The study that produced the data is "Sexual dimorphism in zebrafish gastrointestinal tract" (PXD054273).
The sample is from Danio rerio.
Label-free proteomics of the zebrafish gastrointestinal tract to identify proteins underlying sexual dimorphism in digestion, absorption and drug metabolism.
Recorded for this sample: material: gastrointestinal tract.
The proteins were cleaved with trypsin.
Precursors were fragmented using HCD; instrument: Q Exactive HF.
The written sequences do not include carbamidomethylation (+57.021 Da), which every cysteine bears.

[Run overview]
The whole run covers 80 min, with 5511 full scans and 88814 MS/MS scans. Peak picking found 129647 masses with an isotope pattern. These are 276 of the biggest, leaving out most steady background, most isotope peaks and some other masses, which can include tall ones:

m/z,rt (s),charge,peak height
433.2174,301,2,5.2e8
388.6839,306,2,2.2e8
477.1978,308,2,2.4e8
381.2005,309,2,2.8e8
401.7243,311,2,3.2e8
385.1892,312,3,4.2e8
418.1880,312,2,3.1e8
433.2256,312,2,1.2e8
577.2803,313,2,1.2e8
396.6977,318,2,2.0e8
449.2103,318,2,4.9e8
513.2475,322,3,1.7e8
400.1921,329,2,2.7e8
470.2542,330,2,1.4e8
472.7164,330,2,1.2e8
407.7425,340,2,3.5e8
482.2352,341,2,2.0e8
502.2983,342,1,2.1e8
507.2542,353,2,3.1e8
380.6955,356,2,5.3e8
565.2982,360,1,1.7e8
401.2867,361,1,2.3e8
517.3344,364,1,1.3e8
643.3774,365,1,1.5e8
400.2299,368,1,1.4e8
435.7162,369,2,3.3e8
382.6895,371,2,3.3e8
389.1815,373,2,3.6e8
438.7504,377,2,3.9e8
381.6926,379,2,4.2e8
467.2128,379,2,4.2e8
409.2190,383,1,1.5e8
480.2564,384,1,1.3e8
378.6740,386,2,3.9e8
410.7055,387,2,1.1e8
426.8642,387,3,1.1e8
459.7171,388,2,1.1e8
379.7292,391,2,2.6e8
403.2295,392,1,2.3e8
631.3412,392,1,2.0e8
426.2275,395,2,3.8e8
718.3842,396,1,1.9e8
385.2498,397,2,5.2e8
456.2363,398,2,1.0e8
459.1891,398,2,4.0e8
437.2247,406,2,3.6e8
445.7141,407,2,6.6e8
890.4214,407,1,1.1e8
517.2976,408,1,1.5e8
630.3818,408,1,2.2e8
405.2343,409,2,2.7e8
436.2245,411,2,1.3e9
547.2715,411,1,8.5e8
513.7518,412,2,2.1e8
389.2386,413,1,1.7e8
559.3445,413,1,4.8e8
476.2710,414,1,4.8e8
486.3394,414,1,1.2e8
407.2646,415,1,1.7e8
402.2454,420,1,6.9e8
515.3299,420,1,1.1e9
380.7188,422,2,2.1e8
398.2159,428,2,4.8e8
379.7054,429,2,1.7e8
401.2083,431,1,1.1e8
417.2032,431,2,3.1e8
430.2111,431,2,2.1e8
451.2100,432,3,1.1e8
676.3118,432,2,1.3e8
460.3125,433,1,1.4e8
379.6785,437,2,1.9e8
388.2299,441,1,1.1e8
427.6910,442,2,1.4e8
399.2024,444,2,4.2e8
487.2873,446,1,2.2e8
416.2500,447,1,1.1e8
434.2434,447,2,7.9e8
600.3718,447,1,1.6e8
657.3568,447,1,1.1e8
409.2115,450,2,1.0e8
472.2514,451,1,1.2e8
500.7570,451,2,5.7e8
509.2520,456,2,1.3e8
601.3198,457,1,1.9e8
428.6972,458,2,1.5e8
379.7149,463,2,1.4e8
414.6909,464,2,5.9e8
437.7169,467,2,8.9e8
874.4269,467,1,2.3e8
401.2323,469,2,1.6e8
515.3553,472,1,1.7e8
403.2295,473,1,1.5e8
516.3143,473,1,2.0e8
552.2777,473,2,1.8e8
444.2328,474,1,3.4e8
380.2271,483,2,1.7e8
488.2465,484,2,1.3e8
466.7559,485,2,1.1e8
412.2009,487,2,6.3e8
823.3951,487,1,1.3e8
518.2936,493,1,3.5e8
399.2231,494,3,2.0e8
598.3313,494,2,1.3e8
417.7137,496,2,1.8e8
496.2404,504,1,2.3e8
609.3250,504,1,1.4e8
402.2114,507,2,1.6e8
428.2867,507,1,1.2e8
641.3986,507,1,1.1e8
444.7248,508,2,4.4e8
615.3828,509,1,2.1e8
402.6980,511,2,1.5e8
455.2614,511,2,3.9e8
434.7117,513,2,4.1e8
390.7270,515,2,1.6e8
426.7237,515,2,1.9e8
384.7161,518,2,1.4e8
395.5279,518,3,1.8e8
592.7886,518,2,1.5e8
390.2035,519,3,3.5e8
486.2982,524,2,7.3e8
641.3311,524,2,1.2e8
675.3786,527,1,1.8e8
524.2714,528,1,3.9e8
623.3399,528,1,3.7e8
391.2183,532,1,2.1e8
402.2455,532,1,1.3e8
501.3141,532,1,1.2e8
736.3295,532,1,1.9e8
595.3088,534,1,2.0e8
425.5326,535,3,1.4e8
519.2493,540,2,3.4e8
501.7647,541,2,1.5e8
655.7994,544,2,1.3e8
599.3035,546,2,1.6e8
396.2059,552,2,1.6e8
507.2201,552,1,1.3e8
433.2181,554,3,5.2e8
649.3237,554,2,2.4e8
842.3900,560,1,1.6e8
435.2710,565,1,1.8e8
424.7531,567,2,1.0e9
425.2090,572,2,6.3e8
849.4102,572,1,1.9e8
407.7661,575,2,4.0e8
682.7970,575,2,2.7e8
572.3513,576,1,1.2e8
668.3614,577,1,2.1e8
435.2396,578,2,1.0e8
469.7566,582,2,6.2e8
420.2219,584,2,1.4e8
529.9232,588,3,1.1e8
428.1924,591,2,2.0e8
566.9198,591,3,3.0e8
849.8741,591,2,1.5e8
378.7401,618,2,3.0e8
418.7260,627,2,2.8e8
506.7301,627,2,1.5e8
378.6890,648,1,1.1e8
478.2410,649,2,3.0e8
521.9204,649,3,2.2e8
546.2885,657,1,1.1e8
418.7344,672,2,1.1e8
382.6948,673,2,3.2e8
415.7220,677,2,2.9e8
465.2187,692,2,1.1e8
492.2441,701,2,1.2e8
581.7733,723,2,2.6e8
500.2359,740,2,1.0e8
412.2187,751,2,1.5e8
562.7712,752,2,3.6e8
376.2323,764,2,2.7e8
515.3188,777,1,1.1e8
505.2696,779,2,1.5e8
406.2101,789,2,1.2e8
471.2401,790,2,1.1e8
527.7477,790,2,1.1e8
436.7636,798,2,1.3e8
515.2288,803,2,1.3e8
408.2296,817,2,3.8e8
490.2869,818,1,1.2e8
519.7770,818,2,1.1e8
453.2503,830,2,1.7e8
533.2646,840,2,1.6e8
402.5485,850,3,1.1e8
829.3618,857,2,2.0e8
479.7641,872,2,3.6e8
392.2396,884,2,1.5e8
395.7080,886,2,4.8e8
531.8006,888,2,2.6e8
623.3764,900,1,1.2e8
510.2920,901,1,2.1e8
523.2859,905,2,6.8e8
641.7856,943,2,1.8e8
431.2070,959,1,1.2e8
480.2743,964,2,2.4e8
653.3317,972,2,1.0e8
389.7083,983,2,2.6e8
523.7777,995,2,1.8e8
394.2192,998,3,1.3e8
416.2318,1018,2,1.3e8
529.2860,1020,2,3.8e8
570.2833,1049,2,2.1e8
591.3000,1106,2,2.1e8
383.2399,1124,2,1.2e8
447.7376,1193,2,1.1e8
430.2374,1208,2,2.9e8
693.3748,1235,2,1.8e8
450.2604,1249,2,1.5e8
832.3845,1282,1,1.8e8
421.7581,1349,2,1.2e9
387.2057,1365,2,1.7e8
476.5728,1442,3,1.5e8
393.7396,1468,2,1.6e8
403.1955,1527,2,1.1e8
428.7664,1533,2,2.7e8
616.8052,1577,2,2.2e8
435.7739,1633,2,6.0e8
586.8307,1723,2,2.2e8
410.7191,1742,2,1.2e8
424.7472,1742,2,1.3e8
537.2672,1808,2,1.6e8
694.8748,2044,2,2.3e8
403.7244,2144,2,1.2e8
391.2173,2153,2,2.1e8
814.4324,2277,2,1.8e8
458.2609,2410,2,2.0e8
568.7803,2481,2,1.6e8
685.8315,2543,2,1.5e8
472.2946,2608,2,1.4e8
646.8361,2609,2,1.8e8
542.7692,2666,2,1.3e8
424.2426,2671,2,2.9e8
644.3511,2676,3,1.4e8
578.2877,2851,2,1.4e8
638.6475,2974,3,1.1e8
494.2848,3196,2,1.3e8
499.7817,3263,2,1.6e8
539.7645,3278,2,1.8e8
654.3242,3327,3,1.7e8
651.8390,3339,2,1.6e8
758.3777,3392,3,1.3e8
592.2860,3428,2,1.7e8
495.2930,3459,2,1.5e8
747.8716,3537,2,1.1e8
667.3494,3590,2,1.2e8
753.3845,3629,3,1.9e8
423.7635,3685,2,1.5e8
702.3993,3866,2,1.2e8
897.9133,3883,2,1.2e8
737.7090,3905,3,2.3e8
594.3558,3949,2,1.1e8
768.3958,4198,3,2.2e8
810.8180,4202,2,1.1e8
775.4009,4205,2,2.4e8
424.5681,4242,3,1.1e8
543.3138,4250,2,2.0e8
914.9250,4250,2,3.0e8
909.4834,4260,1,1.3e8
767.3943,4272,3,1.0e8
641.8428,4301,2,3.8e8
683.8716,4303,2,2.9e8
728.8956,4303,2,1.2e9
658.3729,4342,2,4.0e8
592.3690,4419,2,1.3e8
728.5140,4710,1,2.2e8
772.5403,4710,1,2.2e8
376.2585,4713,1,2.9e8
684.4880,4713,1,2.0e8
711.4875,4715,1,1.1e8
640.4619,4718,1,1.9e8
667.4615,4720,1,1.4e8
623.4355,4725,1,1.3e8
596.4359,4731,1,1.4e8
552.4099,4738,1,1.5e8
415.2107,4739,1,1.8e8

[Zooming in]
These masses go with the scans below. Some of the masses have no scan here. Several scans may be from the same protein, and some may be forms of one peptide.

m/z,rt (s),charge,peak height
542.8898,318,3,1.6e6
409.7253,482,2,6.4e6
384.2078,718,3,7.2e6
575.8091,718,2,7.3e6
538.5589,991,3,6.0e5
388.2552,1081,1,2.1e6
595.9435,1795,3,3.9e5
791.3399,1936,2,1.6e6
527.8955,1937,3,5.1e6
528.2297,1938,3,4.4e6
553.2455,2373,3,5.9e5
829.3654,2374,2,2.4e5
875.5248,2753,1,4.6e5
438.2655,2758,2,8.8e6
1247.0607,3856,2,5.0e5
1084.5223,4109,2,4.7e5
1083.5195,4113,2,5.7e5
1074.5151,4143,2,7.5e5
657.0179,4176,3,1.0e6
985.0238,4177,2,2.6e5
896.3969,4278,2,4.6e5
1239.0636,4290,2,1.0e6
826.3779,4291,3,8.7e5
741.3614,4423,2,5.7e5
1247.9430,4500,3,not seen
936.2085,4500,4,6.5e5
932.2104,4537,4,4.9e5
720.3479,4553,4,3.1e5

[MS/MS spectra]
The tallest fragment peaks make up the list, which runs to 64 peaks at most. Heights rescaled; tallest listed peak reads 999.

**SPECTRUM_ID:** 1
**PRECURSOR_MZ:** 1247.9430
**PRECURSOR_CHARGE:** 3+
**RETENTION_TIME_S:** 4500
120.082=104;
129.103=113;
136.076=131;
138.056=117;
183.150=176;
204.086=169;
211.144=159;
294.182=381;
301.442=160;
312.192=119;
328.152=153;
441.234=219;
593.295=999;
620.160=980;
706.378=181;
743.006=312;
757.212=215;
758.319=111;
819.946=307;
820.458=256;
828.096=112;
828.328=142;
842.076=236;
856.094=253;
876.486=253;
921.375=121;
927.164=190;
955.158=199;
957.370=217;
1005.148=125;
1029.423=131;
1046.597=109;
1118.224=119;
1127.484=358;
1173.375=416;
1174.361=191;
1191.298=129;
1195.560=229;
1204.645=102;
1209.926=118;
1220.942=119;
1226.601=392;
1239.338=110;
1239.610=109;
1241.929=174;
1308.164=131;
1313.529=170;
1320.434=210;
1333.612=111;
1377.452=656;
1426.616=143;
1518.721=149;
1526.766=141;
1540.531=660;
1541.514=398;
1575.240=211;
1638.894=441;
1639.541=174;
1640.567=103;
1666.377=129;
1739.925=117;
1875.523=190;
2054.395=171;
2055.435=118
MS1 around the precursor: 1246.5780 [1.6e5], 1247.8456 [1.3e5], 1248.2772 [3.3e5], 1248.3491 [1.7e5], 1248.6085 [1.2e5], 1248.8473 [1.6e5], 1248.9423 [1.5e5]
Peak assignments: 294.182 (y2 +FK) | 593.295 (y5 +PSD) | 706.378 (y6 +L) | 876.486 (y8 +GL) | 1204.645 (y11 +QSL) | 1638.894 (y15) | 819.946 (y15++) | 1739.925 (y16 +T) | 1308.164 (y25++) | 828.328 (b8) | 957.370 (b9 +E) | 1127.484 (b11 +AV) | 1313.529 (b13 +GE) | 1426.616 (b14 +I) | 1333.612 (b26++) | 1518.721 (b30++) | 1575.240 (b31++ +L) | 129.103 (y1-H2O) | 1226.601 (precursor-CH4SO+++) | 1241.929 (precursor-H2O+++) | 120.082 (imm. F)
Sequence: DGANEGFHEAVGEIM[Oxidation]SLSAATPSHLQSLGLLPSDFK
Conf.: 90%
Protein: Angiotensin-converting enzyme (ace2, E7F9E5)

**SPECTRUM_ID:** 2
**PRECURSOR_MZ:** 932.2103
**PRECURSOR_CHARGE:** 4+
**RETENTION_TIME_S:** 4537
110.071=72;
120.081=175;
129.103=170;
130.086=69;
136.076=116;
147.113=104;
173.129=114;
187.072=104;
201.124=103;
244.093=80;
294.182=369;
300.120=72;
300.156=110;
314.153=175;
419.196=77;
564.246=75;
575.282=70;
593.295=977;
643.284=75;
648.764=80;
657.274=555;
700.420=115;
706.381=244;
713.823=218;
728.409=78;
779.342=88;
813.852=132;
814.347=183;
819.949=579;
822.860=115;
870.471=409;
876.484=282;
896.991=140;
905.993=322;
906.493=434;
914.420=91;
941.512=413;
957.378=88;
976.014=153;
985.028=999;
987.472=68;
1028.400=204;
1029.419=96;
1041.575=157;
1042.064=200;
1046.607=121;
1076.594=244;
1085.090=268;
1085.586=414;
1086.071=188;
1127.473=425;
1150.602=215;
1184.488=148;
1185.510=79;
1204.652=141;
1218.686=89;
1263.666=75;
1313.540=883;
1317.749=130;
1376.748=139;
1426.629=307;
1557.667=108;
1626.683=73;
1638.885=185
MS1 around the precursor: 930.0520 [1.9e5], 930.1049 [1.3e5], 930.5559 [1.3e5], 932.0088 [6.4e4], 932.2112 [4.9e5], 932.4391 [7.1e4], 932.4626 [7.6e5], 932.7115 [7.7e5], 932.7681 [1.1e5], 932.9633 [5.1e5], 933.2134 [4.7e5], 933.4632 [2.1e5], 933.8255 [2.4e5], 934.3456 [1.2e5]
Against scan 1, the neutral mass is about 16.00 Da lighter. Shared peaks include scan 1's b14, y2, y5, y6, y8, y11, y15 and y15++.
Peak assignments: 147.113 (y1 +K) | 294.182 (y2 +F) | 593.295 (y5 +PSD) | 706.381 (y6 +L) | 876.484 (y8 +GL) | 1076.594 (y10 +SL) | 1204.652 (y11 +Q) | 1317.749 (y12 +L) | 1638.885 (y15 +PSH) | 819.949 (y15++) | 870.471 (y16++ +T) | 905.993 (y17++ +A) | 941.512 (y18++ +A) | 985.028 (y19++ +S) | 1041.575 (y20++ +L) | 1085.090 (y21++ +S) | 1150.602 (y22++ +M) | 244.093 (b3 +DGA) | 957.378 (b9) | 1028.400 (b10 +A) | 1127.473 (b11 +V) | 564.246 (b11++) | 1184.488 (b12 +G) | 1313.540 (b13 +E) | 657.274 (b13++) | 1426.629 (b14 +I) | 713.823 (b14++) | 1557.667 (b15 +M) | 779.342 (b15++) | 822.860 (b16++ +S) | 129.103 (y1-H2O) | 130.086 (y1-NH3) | 575.282 (y5-H2O) | 896.991 (y17-H2O++) | 976.014 (y19-H2O++) | 648.764 (b13-NH3++) | 1626.683 (b16-H2O) | 813.852 (b16-H2O++) | 814.347 (b16-NH3++) | 173.129 (int(SL-CO)) | 187.072 (int(EG)) | 201.124 (int(SL)) | 300.120 (int(PSD)) | 300.156 (int(EAV)) | 419.196 (int(MSLS)) | 110.071 (imm. H) | 120.081 (imm. F) | 906.493 (y17++ 13C) | 1085.586 (y21++ 13C)
Sequence: DGANEGFHEAVGEIMSLSAATPSHLQSLGLLPSDFK
Conf.: 99%
Protein: Angiotensin-converting enzyme (ace2, E7F9E5)

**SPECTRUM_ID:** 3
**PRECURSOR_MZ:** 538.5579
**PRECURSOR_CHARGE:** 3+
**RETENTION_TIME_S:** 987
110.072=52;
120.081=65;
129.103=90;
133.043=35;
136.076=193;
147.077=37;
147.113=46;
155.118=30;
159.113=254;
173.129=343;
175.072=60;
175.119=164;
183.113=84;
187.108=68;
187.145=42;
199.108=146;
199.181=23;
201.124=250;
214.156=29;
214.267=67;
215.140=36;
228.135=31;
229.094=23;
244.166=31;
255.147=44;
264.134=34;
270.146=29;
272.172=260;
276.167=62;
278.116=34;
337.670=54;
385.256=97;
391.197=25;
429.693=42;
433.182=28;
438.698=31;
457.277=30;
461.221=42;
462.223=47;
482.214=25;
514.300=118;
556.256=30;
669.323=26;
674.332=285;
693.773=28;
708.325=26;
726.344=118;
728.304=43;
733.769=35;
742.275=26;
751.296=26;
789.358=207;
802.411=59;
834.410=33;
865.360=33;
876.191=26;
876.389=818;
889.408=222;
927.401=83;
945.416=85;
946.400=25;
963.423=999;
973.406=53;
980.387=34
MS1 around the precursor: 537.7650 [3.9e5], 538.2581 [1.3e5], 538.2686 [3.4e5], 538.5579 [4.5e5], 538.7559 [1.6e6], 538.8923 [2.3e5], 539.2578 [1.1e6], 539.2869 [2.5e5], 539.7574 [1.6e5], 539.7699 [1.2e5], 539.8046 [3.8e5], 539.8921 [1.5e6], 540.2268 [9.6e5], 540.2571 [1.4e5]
Peak assignments: 175.119 (y1 +R) | 556.256 (y3 +YW[Dioxidation]) | 728.304 (y5 +GD) | 865.360 (y6 +H) | 433.182 (y6++) | 980.387 (y7 +D) | 693.773 (y10++ +NYE) | 228.135 (b2 +LN) | 742.275 (y11-NH3++) | 110.072 (imm. H) | 136.076 (imm. Y)
Sequence: LNNYEDHGDYW[Dioxidation]R
Conf.: 40%
Protein: Angiotensin-converting enzyme (ace2, E7F9E5), if the peptide is right

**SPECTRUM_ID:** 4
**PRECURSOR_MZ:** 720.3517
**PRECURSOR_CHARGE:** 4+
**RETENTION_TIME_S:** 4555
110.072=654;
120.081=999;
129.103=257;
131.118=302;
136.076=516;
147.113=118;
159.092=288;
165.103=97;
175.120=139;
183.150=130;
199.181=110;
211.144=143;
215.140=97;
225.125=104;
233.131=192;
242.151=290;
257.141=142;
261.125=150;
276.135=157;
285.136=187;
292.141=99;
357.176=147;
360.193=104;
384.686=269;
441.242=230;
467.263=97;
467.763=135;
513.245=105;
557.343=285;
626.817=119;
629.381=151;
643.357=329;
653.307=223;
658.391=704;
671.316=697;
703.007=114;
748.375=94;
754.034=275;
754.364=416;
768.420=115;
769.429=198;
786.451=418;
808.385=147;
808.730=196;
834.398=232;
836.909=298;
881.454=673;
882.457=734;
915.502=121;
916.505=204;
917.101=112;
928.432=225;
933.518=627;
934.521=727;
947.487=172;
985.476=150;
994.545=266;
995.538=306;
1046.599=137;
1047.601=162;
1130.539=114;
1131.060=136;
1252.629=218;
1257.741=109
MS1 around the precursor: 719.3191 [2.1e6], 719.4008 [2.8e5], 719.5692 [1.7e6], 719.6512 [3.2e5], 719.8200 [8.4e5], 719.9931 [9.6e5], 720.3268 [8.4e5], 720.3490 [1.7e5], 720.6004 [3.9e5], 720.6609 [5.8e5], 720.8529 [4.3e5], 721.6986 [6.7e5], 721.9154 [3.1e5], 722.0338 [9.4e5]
Peak assignments: 175.120 (y1 +R) | 834.398 (y7) | 947.487 (y8 +L) | 1252.629 (y11 +PAH) | 626.817 (y11++) | 928.432 (y17++) | 1130.539 (y21++) | 754.034 (y21+++) | 808.385 (y22+++ +Y) | 242.151 (b2 +LQ) | 357.176 (b3 +D) | 754.364 (y13-H2O++) | 225.125 (b2-NH3) | 292.141 (int(PGH)) | 360.193 (int(VYP)) | 110.072 (imm. H) | 136.076 (imm. Y) | 159.092 (imm. W)
Sequence: LQDVYPGHIGSDACLPAHLLGDMWGR
Conf.: 90%
Protein: Angiotensin-converting enzyme (ace2, E7F9E5)

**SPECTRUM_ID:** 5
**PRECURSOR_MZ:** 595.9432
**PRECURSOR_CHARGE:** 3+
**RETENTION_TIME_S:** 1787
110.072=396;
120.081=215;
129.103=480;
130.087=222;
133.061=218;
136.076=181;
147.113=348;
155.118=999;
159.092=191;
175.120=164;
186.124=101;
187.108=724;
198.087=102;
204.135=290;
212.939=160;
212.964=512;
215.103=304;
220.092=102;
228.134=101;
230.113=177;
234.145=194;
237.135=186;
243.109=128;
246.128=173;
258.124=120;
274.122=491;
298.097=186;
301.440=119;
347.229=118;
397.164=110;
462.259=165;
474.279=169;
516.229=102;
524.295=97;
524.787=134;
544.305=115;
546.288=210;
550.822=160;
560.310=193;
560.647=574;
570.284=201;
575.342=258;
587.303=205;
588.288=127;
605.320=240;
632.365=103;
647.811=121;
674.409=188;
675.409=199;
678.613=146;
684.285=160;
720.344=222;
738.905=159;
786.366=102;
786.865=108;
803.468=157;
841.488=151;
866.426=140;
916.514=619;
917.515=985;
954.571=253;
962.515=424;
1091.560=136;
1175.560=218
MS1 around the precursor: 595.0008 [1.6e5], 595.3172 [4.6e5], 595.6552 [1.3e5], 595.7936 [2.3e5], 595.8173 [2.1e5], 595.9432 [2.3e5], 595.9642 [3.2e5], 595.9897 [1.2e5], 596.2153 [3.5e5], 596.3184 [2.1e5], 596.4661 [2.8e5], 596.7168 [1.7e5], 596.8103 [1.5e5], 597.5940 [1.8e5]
Peak assignments: 147.113 (y1 +K) | 474.279 (y4 +GNR) | 605.320 (y5 +M) | 720.344 (y6 +D) | 1175.560 (y10) | 588.288 (y10++) | 786.366 (y13++ +VCH) | 215.103 (b2 +DV) | 129.103 (y1-H2O) | 130.087 (y1-NH3) | 647.811 (y11-H2O++) | 187.108 (a2) | 397.164 (int(VCH)) | 110.072 (imm. H) | 159.092 (imm. W) | 786.865 (y13++ 13C)
Sequence: DVVCHPTAWDMGNRK
Conf.: 90%
Protein: Angiotensin-converting enzyme (ace2, E7F9E5)

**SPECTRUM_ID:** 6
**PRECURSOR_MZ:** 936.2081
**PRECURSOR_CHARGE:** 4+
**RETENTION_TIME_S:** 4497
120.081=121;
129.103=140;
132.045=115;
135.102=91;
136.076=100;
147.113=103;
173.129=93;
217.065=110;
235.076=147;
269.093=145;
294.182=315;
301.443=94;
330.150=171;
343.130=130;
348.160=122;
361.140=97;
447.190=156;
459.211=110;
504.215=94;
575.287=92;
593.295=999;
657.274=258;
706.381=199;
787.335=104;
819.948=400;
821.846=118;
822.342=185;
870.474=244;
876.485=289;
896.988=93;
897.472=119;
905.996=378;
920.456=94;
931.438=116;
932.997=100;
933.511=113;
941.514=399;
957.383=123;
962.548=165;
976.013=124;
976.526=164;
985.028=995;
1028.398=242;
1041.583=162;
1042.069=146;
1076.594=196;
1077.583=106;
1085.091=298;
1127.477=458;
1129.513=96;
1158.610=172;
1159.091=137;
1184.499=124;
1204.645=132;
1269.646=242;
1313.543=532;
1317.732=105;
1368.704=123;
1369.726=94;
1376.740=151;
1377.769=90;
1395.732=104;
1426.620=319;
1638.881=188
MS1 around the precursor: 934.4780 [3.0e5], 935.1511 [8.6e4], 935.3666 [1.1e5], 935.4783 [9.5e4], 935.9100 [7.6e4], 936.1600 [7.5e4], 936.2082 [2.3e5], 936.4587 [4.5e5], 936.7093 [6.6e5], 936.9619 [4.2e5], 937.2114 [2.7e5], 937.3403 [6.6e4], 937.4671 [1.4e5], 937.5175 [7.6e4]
Same neutral mass as scan 1, in a different charge state and at about the same time. Shared peaks include that scan's b14, y2, y5, y6, y8, y11, y15 and y15++.
Peak assignments: 147.113 (y1 +K) | 294.182 (y2 +F) | 593.295 (y5 +PSD) | 706.381 (y6 +L) | 876.485 (y8 +GL) | 1076.594 (y10 +SL) | 1204.645 (y11 +Q) | 1317.732 (y12 +L) | 1638.881 (y15 +PSH) | 819.948 (y15++) | 870.474 (y16++ +T) | 905.996 (y17++ +A) | 941.514 (y18++ +A) | 985.028 (y19++ +S) | 1041.583 (y20++ +L) | 1085.091 (y21++ +S) | 1158.610 (y22++ +M[Oxidation]) | 957.383 (b9) | 1028.398 (b10 +A) | 1127.477 (b11 +V) | 1184.499 (b12 +G) | 1313.543 (b13 +E) | 657.274 (b13++) | 1426.620 (b14 +I) | 787.335 (b15++ +M[Oxidation]) | 129.103 (y1-H2O) | 575.287 (y5-H2O) | 896.988 (y17-H2O++) | 897.472 (y17-NH3++) | 932.997 (y18-NH3++) | 976.013 (y19-H2O++) | 976.526 (y19-NH3++) | 821.846 (b16-H2O++) | 822.342 (b16-NH3++) | 217.065 (int(M[Oxidation]S-H2O)) | 235.076 (int(M[Oxidation]S)) | 330.150 (int(IM[Oxidation]S-H2O)) | 348.160 (int(IM[Oxidation]S)) | 447.190 (int(GEIM[Oxidation])) | 120.081 (imm. F)
Sequence: DGANEGFHEAVGEIM[Oxidation]SLSAATPSHLQSLGLLPSDFK
Conf.: 99%
Protein: Angiotensin-converting enzyme (ace2, E7F9E5)

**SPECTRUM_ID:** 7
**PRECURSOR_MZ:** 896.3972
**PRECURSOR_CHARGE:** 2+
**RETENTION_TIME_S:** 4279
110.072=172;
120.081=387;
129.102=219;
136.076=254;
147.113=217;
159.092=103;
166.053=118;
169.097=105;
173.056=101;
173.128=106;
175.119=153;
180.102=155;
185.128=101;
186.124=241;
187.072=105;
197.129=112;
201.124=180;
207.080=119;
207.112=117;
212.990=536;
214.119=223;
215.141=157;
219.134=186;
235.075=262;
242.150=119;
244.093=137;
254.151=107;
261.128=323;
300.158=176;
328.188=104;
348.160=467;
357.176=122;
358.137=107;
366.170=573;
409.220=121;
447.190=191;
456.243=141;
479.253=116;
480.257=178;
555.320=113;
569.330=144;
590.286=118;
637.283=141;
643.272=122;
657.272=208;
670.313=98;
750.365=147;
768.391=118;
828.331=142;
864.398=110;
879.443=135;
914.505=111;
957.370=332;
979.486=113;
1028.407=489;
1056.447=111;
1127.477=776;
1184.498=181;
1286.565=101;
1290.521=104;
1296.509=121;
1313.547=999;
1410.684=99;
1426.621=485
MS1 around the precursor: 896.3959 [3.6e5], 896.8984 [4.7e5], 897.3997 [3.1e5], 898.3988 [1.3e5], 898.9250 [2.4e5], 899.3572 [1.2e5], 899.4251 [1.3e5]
Compared with scan 6, the neutral mass is about 1950.02 Da lighter. Shared peaks include that scan's b9, b10, b11, b12, b13, b13++ and b14.
Peak assignments: 219.134 (y2 +SL) | 366.170 (y3 +M[Oxidation]) | 479.253 (y4 +I) | 173.056 (b2 +DG) | 244.093 (b3 +A) | 358.137 (b4 +N) | 828.331 (b8) | 957.370 (b9 +E) | 1028.407 (b10 +A) | 1127.477 (b11 +V) | 1184.498 (b12 +G) | 1313.547 (b13 +E) | 657.272 (b13++) | 1426.621 (b14 +I) | 201.124 (y2-H2O) | 348.160 (y3-H2O) | 590.286 (y5-H2O) | 1296.509 (b13-NH3) | 864.398 (precursor-CH4SO++) | 187.072 (int(EG)) | 207.080 (int(M[Oxidation]S-CO)) | 235.075 (int(M[Oxidation]S)) | 261.128 (int(IM[Oxidation])) | 300.158 (int(EAV)) | 357.176 (int(EAVG)) | 447.190 (int(GEIM[Oxidation])) | 110.072 (imm. H) | 120.081 (imm. F)
Sequence: DGANEGFHEAVGEIM[Oxidation]SL
Conf.: 99%
Protein: Angiotensin-converting enzyme (ace2, E7F9E5)

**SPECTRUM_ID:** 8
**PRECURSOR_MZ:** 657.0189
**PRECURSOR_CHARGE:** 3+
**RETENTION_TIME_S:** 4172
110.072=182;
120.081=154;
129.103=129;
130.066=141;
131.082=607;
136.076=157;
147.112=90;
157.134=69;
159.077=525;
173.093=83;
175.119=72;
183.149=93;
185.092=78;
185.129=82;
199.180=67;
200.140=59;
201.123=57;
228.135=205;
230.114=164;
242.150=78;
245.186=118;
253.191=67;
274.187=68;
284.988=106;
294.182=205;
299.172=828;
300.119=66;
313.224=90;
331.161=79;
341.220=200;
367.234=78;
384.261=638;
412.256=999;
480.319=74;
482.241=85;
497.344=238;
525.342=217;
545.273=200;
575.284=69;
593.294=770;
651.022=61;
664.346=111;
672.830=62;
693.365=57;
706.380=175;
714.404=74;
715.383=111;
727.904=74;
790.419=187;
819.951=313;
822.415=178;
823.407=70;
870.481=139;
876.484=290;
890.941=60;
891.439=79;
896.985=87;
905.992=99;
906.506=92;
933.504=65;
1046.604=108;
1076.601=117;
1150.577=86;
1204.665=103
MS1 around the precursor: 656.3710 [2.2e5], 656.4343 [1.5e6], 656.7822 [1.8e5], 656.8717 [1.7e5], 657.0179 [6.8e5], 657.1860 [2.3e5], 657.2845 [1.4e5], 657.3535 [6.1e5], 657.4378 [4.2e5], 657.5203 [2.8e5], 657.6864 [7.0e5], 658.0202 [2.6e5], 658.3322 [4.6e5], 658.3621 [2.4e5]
Compared with scan 2, this peptide measures about 1756.78 Da lighter. The peaks in common include that scan's y2, y5, y6, y8, y10, y11, y15++ and y17++.
Peak assignments: 147.112 (y1 +K) | 294.182 (y2 +F) | 593.294 (y5 +PSD) | 706.380 (y6 +L) | 876.484 (y8 +GL) | 1076.601 (y10 +SL) | 1204.665 (y11 +Q) | 727.904 (y13++ +HL) | 819.951 (y15++ +PS) | 905.992 (y17++ +AT) | 159.077 (b2 +SA) | 230.114 (b3 +A) | 331.161 (b4 +T) | 1150.577 (b12) | 129.103 (y1-H2O) | 575.284 (y5-H2O) | 896.985 (y17-H2O++) | 131.082 (a2) | 651.022 (precursor-H2O+++) | 300.119 (int(PSD)) | 110.072 (imm. H) | 120.081 (imm. F)
Sequence: SAATPSHLQSLGLLPSDFK
Conf.: 99%
Protein: Angiotensin-converting enzyme (ace2, E7F9E5)

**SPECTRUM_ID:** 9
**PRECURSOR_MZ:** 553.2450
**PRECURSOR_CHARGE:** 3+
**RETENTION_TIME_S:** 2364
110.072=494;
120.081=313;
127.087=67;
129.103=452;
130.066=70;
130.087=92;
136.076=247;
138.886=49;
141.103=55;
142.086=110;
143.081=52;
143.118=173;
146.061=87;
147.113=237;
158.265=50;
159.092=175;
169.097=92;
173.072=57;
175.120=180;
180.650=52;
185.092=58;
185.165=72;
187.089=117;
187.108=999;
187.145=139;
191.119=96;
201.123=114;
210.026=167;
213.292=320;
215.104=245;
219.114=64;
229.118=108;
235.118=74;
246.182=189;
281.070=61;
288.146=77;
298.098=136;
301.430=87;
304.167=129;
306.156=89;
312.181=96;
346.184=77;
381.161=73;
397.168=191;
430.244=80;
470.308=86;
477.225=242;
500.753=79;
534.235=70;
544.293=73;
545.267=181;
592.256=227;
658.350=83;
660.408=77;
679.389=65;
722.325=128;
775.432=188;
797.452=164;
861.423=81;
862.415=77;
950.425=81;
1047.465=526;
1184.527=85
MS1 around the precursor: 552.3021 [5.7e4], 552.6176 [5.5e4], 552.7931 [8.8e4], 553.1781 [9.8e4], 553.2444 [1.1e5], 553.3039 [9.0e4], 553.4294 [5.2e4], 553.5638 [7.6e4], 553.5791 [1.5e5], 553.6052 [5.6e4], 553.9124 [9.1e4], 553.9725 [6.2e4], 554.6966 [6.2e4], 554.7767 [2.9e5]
Against scan 5, this peptide measures about 128.09 Da lighter. Recurring here: scan 5's b2. Shifted by that mass, divided by the ion's charge: that scan's y4 to 346.184 (y3 here), y5 to 477.225 (y4 here), y6 to 592.256 (y5 here), y10 to 1047.465 (y9 here), y13++ to 722.325 (y12++ here).
Peak assignments: 175.120 (y1 +R) | 346.184 (y3 +GN) | 477.225 (y4 +M) | 592.256 (y5 +D) | 950.425 (y8 +TAW) | 1047.465 (y9 +P) | 1184.527 (y10 +H) | 722.325 (y12++ +VC) | 215.104 (b2 +DV) | 381.161 (y6-NH3++) | 187.108 (a2) | 397.168 (int(VCH)) | 110.072 (imm. H) | 159.092 (imm. W)
Sequence: DVVCHPTAWDMGNR
Conf.: 99%
Protein: Angiotensin-converting enzyme (ace2, E7F9E5)

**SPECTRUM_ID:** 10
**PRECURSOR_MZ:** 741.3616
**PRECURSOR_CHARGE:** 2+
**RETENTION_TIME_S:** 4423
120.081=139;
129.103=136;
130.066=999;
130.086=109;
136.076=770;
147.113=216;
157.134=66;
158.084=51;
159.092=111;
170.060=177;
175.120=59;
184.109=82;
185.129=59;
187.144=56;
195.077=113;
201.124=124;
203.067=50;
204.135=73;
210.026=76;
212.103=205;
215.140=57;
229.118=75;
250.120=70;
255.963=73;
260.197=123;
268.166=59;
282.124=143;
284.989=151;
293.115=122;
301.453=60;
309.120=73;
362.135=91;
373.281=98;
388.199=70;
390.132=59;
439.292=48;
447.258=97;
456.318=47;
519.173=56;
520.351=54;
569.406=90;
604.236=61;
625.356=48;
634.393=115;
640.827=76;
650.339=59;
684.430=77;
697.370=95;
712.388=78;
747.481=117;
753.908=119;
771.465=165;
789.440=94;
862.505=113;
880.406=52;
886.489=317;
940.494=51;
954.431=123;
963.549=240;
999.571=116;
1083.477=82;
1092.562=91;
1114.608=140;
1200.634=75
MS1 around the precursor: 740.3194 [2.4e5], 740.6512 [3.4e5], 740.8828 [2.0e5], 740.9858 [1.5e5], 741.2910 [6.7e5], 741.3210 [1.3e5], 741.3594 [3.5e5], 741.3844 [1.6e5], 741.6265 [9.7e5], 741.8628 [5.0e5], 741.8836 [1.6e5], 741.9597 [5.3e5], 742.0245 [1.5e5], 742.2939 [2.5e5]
Peak assignments: 147.113 (y1 +K) | 260.197 (y2 +L) | 373.281 (y3 +L) | 520.351 (y4 +F) | 634.393 (y5 +N) | 747.481 (y6 +I) | 862.505 (y7 +D) | 963.549 (y8 +T) | 390.132 (b3 +[Gln->pyro-Glu]-QDY) | 519.173 (b4 +E) | 129.103 (y1-H2O) | 130.086 (y1-NH3) | 362.135 (a3) | 120.081 (imm. F) | 136.076 (imm. Y)
Sequence: [Gln->pyro-Glu]-QDYETDINFLLK
Conf.: 99%
Protein: Angiotensin-converting enzyme (ace2, E7F9E5)

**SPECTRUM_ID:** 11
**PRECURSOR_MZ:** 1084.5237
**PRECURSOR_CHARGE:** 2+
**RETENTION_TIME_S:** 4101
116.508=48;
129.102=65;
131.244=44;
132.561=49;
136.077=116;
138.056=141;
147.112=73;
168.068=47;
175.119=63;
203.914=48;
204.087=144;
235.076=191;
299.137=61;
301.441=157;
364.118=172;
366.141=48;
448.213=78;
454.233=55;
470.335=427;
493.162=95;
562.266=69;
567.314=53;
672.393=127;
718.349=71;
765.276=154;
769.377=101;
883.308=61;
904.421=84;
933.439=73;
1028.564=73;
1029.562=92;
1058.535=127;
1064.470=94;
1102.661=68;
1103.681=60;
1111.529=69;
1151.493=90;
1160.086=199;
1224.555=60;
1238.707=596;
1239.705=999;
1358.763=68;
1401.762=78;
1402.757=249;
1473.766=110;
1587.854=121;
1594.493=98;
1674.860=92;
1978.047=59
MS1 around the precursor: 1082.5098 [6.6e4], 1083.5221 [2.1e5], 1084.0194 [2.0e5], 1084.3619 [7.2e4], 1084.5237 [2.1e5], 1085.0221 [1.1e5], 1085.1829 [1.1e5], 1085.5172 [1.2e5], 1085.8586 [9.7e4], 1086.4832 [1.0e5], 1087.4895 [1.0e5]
Peak assignments: 147.112 (y1 +K) | 470.335 (y4 +PII) | 672.393 (y6 +SD) | 1028.564 (y9 +DQI) | 1238.707 (y11 +PI) | 1401.762 (y12 +Y) | 235.076 (b2 +M[Oxidation]S) | 364.118 (b3 +E) | 493.162 (b4 +E) | 765.276 (b7 +SNA) | 129.102 (y1-H2O) | 454.233 (int(PIDQ)) | 567.314 (int(PIDQI)) | 136.077 (imm. Y) | 1029.562 (y9 13C) | 1239.705 (y11 13C) | 1402.757 (y12 13C)
Sequence: M[Oxidation]SEESNAYPIDQISDPIIK selected as M+2
Conf.: 98%
Protein: Angiotensin-converting enzyme (ace2, E7F9E5)

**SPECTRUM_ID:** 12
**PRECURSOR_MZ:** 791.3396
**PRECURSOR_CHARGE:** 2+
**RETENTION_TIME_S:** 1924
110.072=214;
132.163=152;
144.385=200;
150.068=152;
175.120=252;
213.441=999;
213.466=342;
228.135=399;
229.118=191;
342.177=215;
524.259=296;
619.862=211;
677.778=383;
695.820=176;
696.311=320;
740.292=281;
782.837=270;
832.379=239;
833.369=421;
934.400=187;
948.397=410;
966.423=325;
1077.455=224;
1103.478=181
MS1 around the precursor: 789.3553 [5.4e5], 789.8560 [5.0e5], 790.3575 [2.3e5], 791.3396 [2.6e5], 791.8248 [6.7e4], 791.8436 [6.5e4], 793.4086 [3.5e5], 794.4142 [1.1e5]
Peak assignments: 175.120 (y1 +R) | 524.259 (y3 +YW) | 696.311 (y5 +GD) | 833.369 (y6 +H) | 948.397 (y7 +D) | 677.778 (y10++ +NYE) | 228.135 (b2 +LN) | 342.177 (b3 +N) | 110.072 (imm. H)
Sequence: LNNYEDHGDYWR
Conf.: 99%
Protein: Angiotensin-converting enzyme (ace2, E7F9E5)

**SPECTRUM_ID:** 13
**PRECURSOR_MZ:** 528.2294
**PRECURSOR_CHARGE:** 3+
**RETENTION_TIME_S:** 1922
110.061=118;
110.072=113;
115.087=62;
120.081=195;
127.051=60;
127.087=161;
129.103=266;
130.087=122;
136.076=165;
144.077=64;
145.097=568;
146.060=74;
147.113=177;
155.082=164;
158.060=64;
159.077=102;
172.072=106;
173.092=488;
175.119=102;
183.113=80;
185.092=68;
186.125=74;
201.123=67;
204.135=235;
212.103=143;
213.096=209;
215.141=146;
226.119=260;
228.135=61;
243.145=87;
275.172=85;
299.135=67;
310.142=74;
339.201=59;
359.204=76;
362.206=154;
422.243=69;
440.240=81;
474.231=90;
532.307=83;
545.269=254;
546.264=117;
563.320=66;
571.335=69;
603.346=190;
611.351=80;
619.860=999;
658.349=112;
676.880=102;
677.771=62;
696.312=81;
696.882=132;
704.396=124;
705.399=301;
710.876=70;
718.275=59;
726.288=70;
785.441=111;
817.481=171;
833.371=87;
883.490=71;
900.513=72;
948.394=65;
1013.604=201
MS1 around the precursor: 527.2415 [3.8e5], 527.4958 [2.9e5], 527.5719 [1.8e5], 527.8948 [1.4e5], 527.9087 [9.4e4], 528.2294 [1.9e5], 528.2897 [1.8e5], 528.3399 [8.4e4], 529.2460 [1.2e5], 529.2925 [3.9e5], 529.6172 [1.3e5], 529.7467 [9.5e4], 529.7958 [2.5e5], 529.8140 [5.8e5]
Peak assignments: 175.119 (y1 +R) | 696.312 (y5) | 833.371 (y6 +H) | 948.394 (y7 +D) | 677.771 (y10++ +NYE) | 228.135 (b2 +LN) | 726.288 (y11-NH3++) | 110.072 (imm. H) | 136.076 (imm. Y)
Sequence: LNNYEDHGDYWR selected as M+1
Conf.: 75%
Protein: Angiotensin-converting enzyme (ace2, E7F9E5), if the peptide is right

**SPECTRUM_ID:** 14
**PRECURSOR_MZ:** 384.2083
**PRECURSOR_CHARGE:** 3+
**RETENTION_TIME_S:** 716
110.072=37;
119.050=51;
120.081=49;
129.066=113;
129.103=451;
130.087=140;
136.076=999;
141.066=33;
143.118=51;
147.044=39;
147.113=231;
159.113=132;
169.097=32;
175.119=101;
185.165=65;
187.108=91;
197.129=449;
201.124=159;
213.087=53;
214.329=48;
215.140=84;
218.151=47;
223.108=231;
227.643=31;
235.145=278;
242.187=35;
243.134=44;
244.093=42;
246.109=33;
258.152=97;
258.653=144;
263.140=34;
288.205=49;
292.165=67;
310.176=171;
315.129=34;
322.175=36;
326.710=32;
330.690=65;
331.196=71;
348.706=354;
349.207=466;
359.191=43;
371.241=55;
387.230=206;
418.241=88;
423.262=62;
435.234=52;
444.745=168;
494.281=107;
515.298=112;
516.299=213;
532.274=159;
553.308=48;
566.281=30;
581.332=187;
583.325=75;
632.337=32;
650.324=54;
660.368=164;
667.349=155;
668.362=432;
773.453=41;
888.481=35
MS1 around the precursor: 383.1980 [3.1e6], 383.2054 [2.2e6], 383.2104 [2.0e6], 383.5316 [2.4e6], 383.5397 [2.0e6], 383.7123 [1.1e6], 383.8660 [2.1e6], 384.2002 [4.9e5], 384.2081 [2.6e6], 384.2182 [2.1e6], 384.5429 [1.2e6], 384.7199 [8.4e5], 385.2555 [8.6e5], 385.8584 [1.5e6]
Peak assignments: 147.113 (y1 +K) | 218.151 (y2 +A) | 532.274 (y5 +NEA) | 660.368 (y6 +K) | 330.690 (y6++) | 773.453 (y7 +L) | 387.230 (y7++) | 888.481 (y8 +D) | 444.745 (y8++) | 494.281 (y9++ +V) | 263.140 (b2 +YV) | 310.176 (b5++ +DLK) | 129.103 (y1-H2O) | 130.087 (y1-NH3) | 201.124 (y2-NH3) | 322.175 (y6-NH3++) | 235.145 (a2) | 315.129 (int(NEA)) | 136.076 (imm. Y)
Sequence: YVDLKNEAAK
Conf.: 99%
Protein: Angiotensin-converting enzyme (ace2, E7F9E5)

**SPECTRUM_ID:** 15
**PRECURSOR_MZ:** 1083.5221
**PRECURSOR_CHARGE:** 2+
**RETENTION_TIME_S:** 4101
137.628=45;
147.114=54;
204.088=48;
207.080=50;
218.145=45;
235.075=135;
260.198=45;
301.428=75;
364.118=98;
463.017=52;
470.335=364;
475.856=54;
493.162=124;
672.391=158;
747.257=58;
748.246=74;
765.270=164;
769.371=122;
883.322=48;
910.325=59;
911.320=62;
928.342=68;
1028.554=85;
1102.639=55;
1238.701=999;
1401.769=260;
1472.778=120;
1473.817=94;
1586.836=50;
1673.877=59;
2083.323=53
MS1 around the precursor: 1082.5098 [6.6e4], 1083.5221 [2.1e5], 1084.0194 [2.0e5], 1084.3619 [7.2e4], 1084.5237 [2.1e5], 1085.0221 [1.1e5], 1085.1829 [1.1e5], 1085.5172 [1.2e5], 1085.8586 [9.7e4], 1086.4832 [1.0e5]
Peak assignments: 147.114 (y1 +K) | 260.198 (y2 +I) | 470.335 (y4 +PI) | 672.391 (y6 +SD) | 1028.554 (y9 +DQI) | 1238.701 (y11 +PI) | 1401.769 (y12 +Y) | 1472.778 (y13 +A) | 1586.836 (y14 +N) | 1673.877 (y15 +S) | 235.075 (b2 +M[Oxidation]S) | 364.118 (b3 +E) | 493.162 (b4 +E) | 765.270 (b7 +SNA) | 928.342 (b8 +Y) | 747.257 (b7-H2O) | 748.246 (b7-NH3) | 910.325 (b8-H2O) | 911.320 (b8-NH3) | 207.080 (a2)
Sequence: M[Oxidation]SEESNAYPIDQISDPIIK
Conf.: 99%
Protein: Angiotensin-converting enzyme (ace2, E7F9E5)

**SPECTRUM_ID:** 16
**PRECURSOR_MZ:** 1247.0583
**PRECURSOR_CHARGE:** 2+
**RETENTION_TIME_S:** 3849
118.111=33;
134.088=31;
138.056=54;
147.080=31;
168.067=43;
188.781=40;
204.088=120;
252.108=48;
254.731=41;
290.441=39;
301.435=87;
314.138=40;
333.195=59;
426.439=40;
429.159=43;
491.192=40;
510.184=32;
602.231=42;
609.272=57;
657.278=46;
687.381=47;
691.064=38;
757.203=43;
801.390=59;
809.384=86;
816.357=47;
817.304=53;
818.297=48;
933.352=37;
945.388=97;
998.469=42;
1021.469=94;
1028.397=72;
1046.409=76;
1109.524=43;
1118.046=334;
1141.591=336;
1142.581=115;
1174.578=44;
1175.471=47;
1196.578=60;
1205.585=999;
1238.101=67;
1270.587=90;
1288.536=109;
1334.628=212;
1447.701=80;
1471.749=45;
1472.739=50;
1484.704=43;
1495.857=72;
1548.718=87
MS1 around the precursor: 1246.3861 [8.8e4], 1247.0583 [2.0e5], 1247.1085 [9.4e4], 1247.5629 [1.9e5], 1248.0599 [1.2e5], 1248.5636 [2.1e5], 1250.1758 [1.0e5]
Peak assignments: 609.272 (y5) | 809.384 (y7 +SI) | 1205.585 (y11) | 1334.628 (y12 +E) | 1447.701 (y13 +L) | 657.278 (b6) | 817.304 (b7 +C) | 1046.409 (b9 +QT) | 1288.536 (b11 +LE) | 1141.591 (y11-CH4SO) | 1028.397 (b9-H2O) | 314.138 (int(DPT)) | 429.159 (int(DDPT))
Sequence: IDDPTDCQTLEPGLESIM[Oxidation]AESR
Conf.: 90%
Protein: Angiotensin-converting enzyme (ace2, E7F9E5)

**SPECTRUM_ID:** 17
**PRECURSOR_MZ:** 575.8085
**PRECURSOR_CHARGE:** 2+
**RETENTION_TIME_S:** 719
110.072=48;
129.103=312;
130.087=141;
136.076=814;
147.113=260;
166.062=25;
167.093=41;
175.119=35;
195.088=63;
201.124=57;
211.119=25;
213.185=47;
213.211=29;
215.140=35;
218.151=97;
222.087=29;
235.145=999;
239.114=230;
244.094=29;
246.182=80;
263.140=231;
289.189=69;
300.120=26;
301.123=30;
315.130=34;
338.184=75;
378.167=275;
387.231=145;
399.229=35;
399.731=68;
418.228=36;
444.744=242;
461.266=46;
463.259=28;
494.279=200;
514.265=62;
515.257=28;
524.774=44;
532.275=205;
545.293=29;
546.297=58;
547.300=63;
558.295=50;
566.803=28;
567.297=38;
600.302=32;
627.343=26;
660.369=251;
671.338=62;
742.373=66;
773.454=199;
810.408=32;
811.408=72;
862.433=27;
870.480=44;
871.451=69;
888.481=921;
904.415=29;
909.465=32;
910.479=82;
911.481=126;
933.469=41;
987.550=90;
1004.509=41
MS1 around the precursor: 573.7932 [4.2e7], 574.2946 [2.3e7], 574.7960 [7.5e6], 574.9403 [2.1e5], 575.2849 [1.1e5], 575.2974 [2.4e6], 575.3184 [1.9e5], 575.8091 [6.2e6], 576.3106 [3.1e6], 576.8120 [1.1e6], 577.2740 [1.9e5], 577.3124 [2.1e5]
Same neutral mass as scan 14, in a different charge state and at about the same time. Recurring here: scan 14's y2, y5, y6, y7, y7++, y8, y8++ and y9++.
Peak assignments: 147.113 (y1 +K) | 218.151 (y2 +A) | 289.189 (y3 +A) | 418.228 (y4 +E) | 532.275 (y5 +N) | 660.369 (y6 +K) | 773.454 (y7 +L) | 387.231 (y7++) | 888.481 (y8 +D) | 444.744 (y8++) | 987.550 (y9 +V) | 494.279 (y9++) | 263.140 (b2 +YV) | 378.167 (b3 +D) | 862.433 (b7) | 933.469 (b8 +A) | 1004.509 (b9 +A) | 129.103 (y1-H2O) | 130.087 (y1-NH3) | 201.124 (y2-NH3) | 514.265 (y5-H2O) | 871.451 (y8-NH3) | 235.145 (a2) | 566.803 (precursor-H2O++) | 567.297 (precursor-NH3++) | 244.094 (int(NE)) | 315.130 (int(NEA)) | 136.076 (imm. Y)
Sequence: YVDLKNEAAK
Conf.: 99%
Protein: Angiotensin-converting enzyme (ace2, E7F9E5)

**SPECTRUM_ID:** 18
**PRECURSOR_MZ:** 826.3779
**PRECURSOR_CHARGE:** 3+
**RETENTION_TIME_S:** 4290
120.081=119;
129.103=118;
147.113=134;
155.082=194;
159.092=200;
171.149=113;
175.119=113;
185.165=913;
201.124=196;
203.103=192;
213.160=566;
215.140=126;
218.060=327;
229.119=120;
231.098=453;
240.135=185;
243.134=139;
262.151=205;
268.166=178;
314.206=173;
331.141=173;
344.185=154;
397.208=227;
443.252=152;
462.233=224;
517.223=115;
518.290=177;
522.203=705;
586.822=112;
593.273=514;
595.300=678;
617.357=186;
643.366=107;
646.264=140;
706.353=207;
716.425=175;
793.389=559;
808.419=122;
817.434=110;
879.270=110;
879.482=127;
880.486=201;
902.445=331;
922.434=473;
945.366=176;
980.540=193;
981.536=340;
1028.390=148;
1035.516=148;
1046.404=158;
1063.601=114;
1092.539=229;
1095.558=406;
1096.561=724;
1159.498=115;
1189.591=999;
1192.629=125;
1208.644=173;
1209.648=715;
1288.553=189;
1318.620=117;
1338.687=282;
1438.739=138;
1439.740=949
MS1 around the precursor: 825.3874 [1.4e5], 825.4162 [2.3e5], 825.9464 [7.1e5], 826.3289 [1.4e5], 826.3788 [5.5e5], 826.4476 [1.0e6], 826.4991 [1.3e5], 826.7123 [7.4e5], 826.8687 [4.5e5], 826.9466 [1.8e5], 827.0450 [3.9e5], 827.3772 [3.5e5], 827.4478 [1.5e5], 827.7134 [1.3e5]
Against scan 16, the neutral mass is about 15.99 Da lighter. Shared peaks include scan 16's b9. Moved by the same mass: that scan's y5 to 593.273, y7 to 793.389, y11 to 1189.591.
Peak assignments: 175.119 (y1 +R) | 262.151 (y2 +S) | 462.233 (y4 +AE) | 593.273 (y5 +M) | 706.353 (y6 +I) | 793.389 (y7 +S) | 922.434 (y8 +E) | 1035.516 (y9 +L) | 1092.539 (y10 +G) | 1189.591 (y11 +P) | 595.300 (y11++) | 229.119 (b2 +ID) | 945.366 (b8) | 1046.404 (b9 +T) | 1159.498 (b10 +L) | 201.124 (a2) | 268.166 (int(PGL)) | 344.185 (int(TLE)) | 397.208 (int(LEPG))
Sequence: IDDPTDCQTLEPGLESIMAESR
Conf.: 99%
Protein: Angiotensin-converting enzyme (ace2, E7F9E5)
Probable co-eluting peptide: LVTELDTYVVEIEK [z=2] - 147.113 (y1) | 213.160 (b2) | 314.206 (b3) | 443.252 (b4) | 716.425 (y6) | 879.482 (y7) | 1095.558 (y9) | 1208.644 (y10) | 1438.739 (y12)

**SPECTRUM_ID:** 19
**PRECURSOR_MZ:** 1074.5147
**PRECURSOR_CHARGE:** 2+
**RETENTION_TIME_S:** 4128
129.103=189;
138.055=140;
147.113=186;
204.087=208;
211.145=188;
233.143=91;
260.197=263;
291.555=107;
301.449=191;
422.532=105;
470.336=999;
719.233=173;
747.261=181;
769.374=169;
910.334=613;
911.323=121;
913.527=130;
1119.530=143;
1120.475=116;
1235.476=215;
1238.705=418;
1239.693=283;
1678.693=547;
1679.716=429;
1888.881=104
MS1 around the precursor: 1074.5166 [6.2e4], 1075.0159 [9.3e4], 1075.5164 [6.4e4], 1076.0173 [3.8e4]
Peak assignments: 147.113 (y1 +K) | 260.197 (y2 +I) | 470.336 (y4 +PI) | 913.527 (y8) | 1238.705 (y11 +PID) | 747.261 (b7) | 910.334 (b8 +Y) | 1120.475 (b10 +PI) | 1235.476 (b11 +D) | 1678.693 (b15) | 129.103 (y1-H2O) | 211.145 (int(PI))
Sequence: M[Oxidation]SE[Dehydrated]ESNAYPIDQISDPIIK
Conf.: 10%
Next best: M[Oxidation]SEE[Dehydrated]SNAYPIDQISDPIIK - 10%; M[Oxidation]S[Dehydrated]EESNAYPIDQISDPIIK - 10%; M[Oxidation]SEES[Dehydrated]NAYPIDQISDPIIK - 5%
Protein: Angiotensin-converting enzyme (ace2, E7F9E5), if the peptide is right

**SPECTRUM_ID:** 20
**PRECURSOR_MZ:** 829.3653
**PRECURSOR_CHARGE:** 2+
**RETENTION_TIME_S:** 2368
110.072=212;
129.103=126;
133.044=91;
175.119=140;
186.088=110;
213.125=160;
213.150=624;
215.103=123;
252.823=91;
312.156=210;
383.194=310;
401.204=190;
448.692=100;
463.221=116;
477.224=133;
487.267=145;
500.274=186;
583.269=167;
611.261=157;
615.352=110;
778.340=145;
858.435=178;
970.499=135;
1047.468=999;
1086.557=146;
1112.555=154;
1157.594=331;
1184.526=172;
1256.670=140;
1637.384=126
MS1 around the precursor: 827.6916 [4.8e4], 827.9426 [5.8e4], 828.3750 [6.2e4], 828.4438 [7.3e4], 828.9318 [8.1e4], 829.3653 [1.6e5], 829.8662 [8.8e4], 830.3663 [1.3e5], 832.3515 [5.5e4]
The same neutral mass as scan 9, in a different charge state and at about the same time. The peaks in common include scan 9's b2, y1, y4, y9 and y10.
Peak assignments: 175.119 (y1 +R) | 477.224 (y4 +MGN) | 1047.468 (y9) | 1184.526 (y10 +H) | 215.103 (b2 +DV) | 611.261 (b5 +VCH) | 583.269 (a5) | 110.072 (imm. H) | 133.044 (imm. C(cam))
Sequence: DVVCHPTAWDMGNR
Conf.: 90%
Protein: Angiotensin-converting enzyme (ace2, E7F9E5)

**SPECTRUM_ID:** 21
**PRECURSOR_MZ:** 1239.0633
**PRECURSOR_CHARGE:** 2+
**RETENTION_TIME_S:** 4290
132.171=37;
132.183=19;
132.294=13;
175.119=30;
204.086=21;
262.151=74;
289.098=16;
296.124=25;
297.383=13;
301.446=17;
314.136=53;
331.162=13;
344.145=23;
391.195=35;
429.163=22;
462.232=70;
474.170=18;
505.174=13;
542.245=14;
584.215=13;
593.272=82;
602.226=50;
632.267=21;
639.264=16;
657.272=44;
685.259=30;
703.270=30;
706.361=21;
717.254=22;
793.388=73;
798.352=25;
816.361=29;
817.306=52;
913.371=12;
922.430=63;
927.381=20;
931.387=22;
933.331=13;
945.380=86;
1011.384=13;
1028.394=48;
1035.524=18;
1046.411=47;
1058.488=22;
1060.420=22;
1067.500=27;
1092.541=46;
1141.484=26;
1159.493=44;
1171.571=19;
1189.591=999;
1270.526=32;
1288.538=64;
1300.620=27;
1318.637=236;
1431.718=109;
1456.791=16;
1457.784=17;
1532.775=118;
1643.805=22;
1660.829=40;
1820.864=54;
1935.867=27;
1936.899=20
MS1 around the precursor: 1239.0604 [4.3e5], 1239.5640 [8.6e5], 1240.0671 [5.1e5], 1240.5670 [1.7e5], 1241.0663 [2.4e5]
The same neutral mass as scan 18, at another charge and at about the same time. Shared peaks include that scan's y4, y5, y6, y7, y8, y9, y10 and y11.
Peak assignments: 175.119 (y1 +R) | 262.151 (y2 +S) | 391.195 (y3 +E) | 462.232 (y4 +A) | 593.272 (y5 +M) | 706.361 (y6 +I) | 793.388 (y7 +S) | 922.430 (y8 +E) | 1035.524 (y9 +L) | 1092.541 (y10 +G) | 1189.591 (y11 +P) | 1318.637 (y12 +E) | 1431.718 (y13 +L) | 1532.775 (y14 +T) | 1660.829 (y15 +Q) | 1820.864 (y16 +C) | 1935.867 (y17 +D) | 1067.500 (y19++ +PT) | 344.145 (b3 +IDD) | 542.245 (b5 +PT) | 657.272 (b6 +D) | 817.306 (b7 +C) | 1046.411 (b9 +QT) | 1159.493 (b10 +L) | 1288.538 (b11 +E) | 1171.571 (y11-H2O) | 1300.620 (y12-H2O) | 1643.805 (y15-NH3) | 1058.488 (y19-H2O++) | 639.264 (b6-H2O) | 1028.394 (b9-H2O) | 1141.484 (b10-H2O) | 1270.526 (b11-H2O) | 289.098 (int(CQ)) | 296.124 (int(DPT-H2O)) | 314.136 (int(DPT)) | 429.163 (int(DDPT)) | 474.170 (int(PTDC)) | 505.174 (int(TDCQ)) | 602.226 (int(PTDCQ)) | 703.270 (int(PTDCQT))
Sequence: IDDPTDCQTLEPGLESIMAESR
Conf.: 99%
Protein: Angiotensin-converting enzyme (ace2, E7F9E5)

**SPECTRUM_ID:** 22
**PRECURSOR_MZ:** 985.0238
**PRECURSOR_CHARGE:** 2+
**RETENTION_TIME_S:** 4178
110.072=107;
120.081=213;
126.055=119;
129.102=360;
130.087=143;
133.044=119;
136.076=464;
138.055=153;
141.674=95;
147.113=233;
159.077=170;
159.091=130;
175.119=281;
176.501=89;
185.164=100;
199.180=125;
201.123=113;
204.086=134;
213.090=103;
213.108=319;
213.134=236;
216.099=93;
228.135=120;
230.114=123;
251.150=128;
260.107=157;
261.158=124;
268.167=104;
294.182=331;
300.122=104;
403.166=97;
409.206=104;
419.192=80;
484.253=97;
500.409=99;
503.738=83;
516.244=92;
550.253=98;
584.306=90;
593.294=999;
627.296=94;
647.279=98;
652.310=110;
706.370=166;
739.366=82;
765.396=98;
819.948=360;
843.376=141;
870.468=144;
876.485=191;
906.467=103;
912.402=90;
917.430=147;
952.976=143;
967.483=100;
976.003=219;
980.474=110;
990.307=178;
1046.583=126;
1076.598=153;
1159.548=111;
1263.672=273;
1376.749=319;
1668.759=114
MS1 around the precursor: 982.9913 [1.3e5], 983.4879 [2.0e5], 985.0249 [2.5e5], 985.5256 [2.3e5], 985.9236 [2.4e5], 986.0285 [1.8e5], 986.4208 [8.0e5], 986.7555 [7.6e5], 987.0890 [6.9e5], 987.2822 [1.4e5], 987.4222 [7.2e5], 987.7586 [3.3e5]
Same neutral mass as scan 8, in a different charge state and at about the same time. The peaks in common include scan 8's b3, y1, y2, y5, y6, y8, y10 and y15++.
Peak assignments: 147.113 (y1 +K) | 294.182 (y2 +F) | 409.206 (y3 +D) | 593.294 (y5 +PS) | 706.370 (y6 +L) | 876.485 (y8 +GL) | 1076.598 (y10 +SL) | 819.948 (y15++) | 870.468 (y16++ +T) | 159.077 (b2 +SA) | 230.114 (b3 +A) | 652.310 (b7) | 765.396 (b8 +L) | 980.474 (b10 +QS) | 1263.672 (b13 +LGL) | 1376.749 (b14 +L) | 129.102 (y1-H2O) | 130.087 (y1-NH3) | 976.003 (precursor-H2O++) | 201.123 (int(SL)) | 216.099 (int(QS)) | 251.150 (int(HL)) | 300.122 (int(PSD)) | 110.072 (imm. H) | 120.081 (imm. F)
Sequence: SAATPSHLQSLGLLPSDFK
Conf.: 99%
Protein: Angiotensin-converting enzyme (ace2, E7F9E5)

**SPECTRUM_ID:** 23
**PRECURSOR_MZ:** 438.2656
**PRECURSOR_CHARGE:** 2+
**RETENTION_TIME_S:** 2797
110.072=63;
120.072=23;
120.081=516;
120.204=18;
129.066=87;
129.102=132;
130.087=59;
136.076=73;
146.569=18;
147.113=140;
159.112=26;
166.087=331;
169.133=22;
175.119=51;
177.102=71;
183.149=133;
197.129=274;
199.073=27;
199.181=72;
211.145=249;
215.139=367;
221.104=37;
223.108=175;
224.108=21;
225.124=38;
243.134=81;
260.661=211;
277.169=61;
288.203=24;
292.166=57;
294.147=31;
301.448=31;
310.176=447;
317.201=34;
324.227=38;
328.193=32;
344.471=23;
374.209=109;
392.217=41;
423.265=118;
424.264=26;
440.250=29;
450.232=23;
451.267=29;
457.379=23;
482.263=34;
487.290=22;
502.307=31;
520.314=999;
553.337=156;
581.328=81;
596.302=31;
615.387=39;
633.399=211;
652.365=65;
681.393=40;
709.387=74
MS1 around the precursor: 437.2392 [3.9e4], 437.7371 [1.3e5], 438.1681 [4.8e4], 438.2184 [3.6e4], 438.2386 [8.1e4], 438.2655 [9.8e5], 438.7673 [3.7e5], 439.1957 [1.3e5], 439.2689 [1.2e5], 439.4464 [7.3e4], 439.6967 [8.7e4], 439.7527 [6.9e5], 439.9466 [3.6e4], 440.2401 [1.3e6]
Peak assignments: 147.113 (y1 +K) | 310.176 (y2 +Y) | 423.265 (y3 +L) | 520.314 (y4 +P) | 260.661 (y4++) | 633.399 (y5 +L) | 317.201 (y5++) | 243.134 (b2 +EI) | 129.102 (y1-H2O) | 130.087 (y1-NH3) | 292.166 (y2-H2O) | 502.307 (y4-H2O) | 225.124 (b2-H2O) | 215.139 (a2) | 183.149 (int(LP-CO)) | 211.145 (int(LP)) | 324.227 (int(ILP)) | 374.209 (int(PLY)) | 487.290 (int(LPLY)) | 136.076 (imm. Y)
Sequence: EILPLYK
Conf.: 98%
Protein: Angiotensin-converting enzyme (ace2, E7F9E5)

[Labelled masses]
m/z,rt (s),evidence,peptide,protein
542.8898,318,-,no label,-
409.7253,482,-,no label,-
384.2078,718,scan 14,YVDLKNEAAK,ace2
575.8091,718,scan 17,YVDLKNEAAK,ace2
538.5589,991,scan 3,LNNYEDHGDYW[Dioxidation]R (only a guess),"ace2, if the peptide is right"
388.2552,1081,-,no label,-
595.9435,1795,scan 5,DVVCHPTAWDMGNRK,ace2
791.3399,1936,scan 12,LNNYEDHGDYWR,ace2
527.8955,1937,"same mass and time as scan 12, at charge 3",LNNYEDHGDYWR,ace2
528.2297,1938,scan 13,LNNYEDHGDYWR selected as M+1 (uncertain),"ace2, if the peptide is right"
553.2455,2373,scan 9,DVVCHPTAWDMGNR,ace2
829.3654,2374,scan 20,DVVCHPTAWDMGNR,ace2
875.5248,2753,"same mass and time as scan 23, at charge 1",EILPLYK,ace2
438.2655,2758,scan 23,EILPLYK,ace2
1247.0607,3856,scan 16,IDDPTDCQTLEPGLESIM[Oxidation]AESR,ace2
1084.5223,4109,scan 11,M[Oxidation]SEESNAYPIDQISDPIIK selected as M+2,ace2
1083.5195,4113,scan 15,M[Oxidation]SEESNAYPIDQISDPIIK,ace2
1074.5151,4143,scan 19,M[Oxidation]SE[Dehydrated]ESNAYPIDQISDPIIK (only a guess),"ace2, if the peptide is right"
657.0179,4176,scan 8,SAATPSHLQSLGLLPSDFK,ace2
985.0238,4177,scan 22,SAATPSHLQSLGLLPSDFK,ace2
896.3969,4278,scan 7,DGANEGFHEAVGEIM[Oxidation]SL,ace2
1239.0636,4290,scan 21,IDDPTDCQTLEPGLESIMAESR,ace2
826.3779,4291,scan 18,IDDPTDCQTLEPGLESIMAESR,ace2
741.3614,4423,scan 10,[Gln->pyro-Glu]-QDYETDINFLLK,ace2
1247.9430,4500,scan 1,DGANEGFHEAVGEIM[Oxidation]SLSAATPSHLQSLGLLPSDFK,ace2
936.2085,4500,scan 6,DGANEGFHEAVGEIM[Oxidation]SLSAATPSHLQSLGLLPSDFK,ace2
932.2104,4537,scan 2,DGANEGFHEAVGEIMSLSAATPSHLQSLGLLPSDFK,ace2
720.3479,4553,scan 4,LQDVYPGHIGSDACLPAHLLGDMWGR,ace2

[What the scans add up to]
- Scans 1, 2, 4, 5, 6, 7, 8, 9, 10, 11, 12, 14, 15, 16, 17, 18, 20, 21, 22 and 23: 12 peptides of Angiotensin-converting enzyme (ace2, E7F9E5). These scans cover residues 75-93, 134-155, 182-203, 231-237, 247-272, 339-353 and 393-440 of its 818 residues. Scans 3, 13 and 19 may belong here too.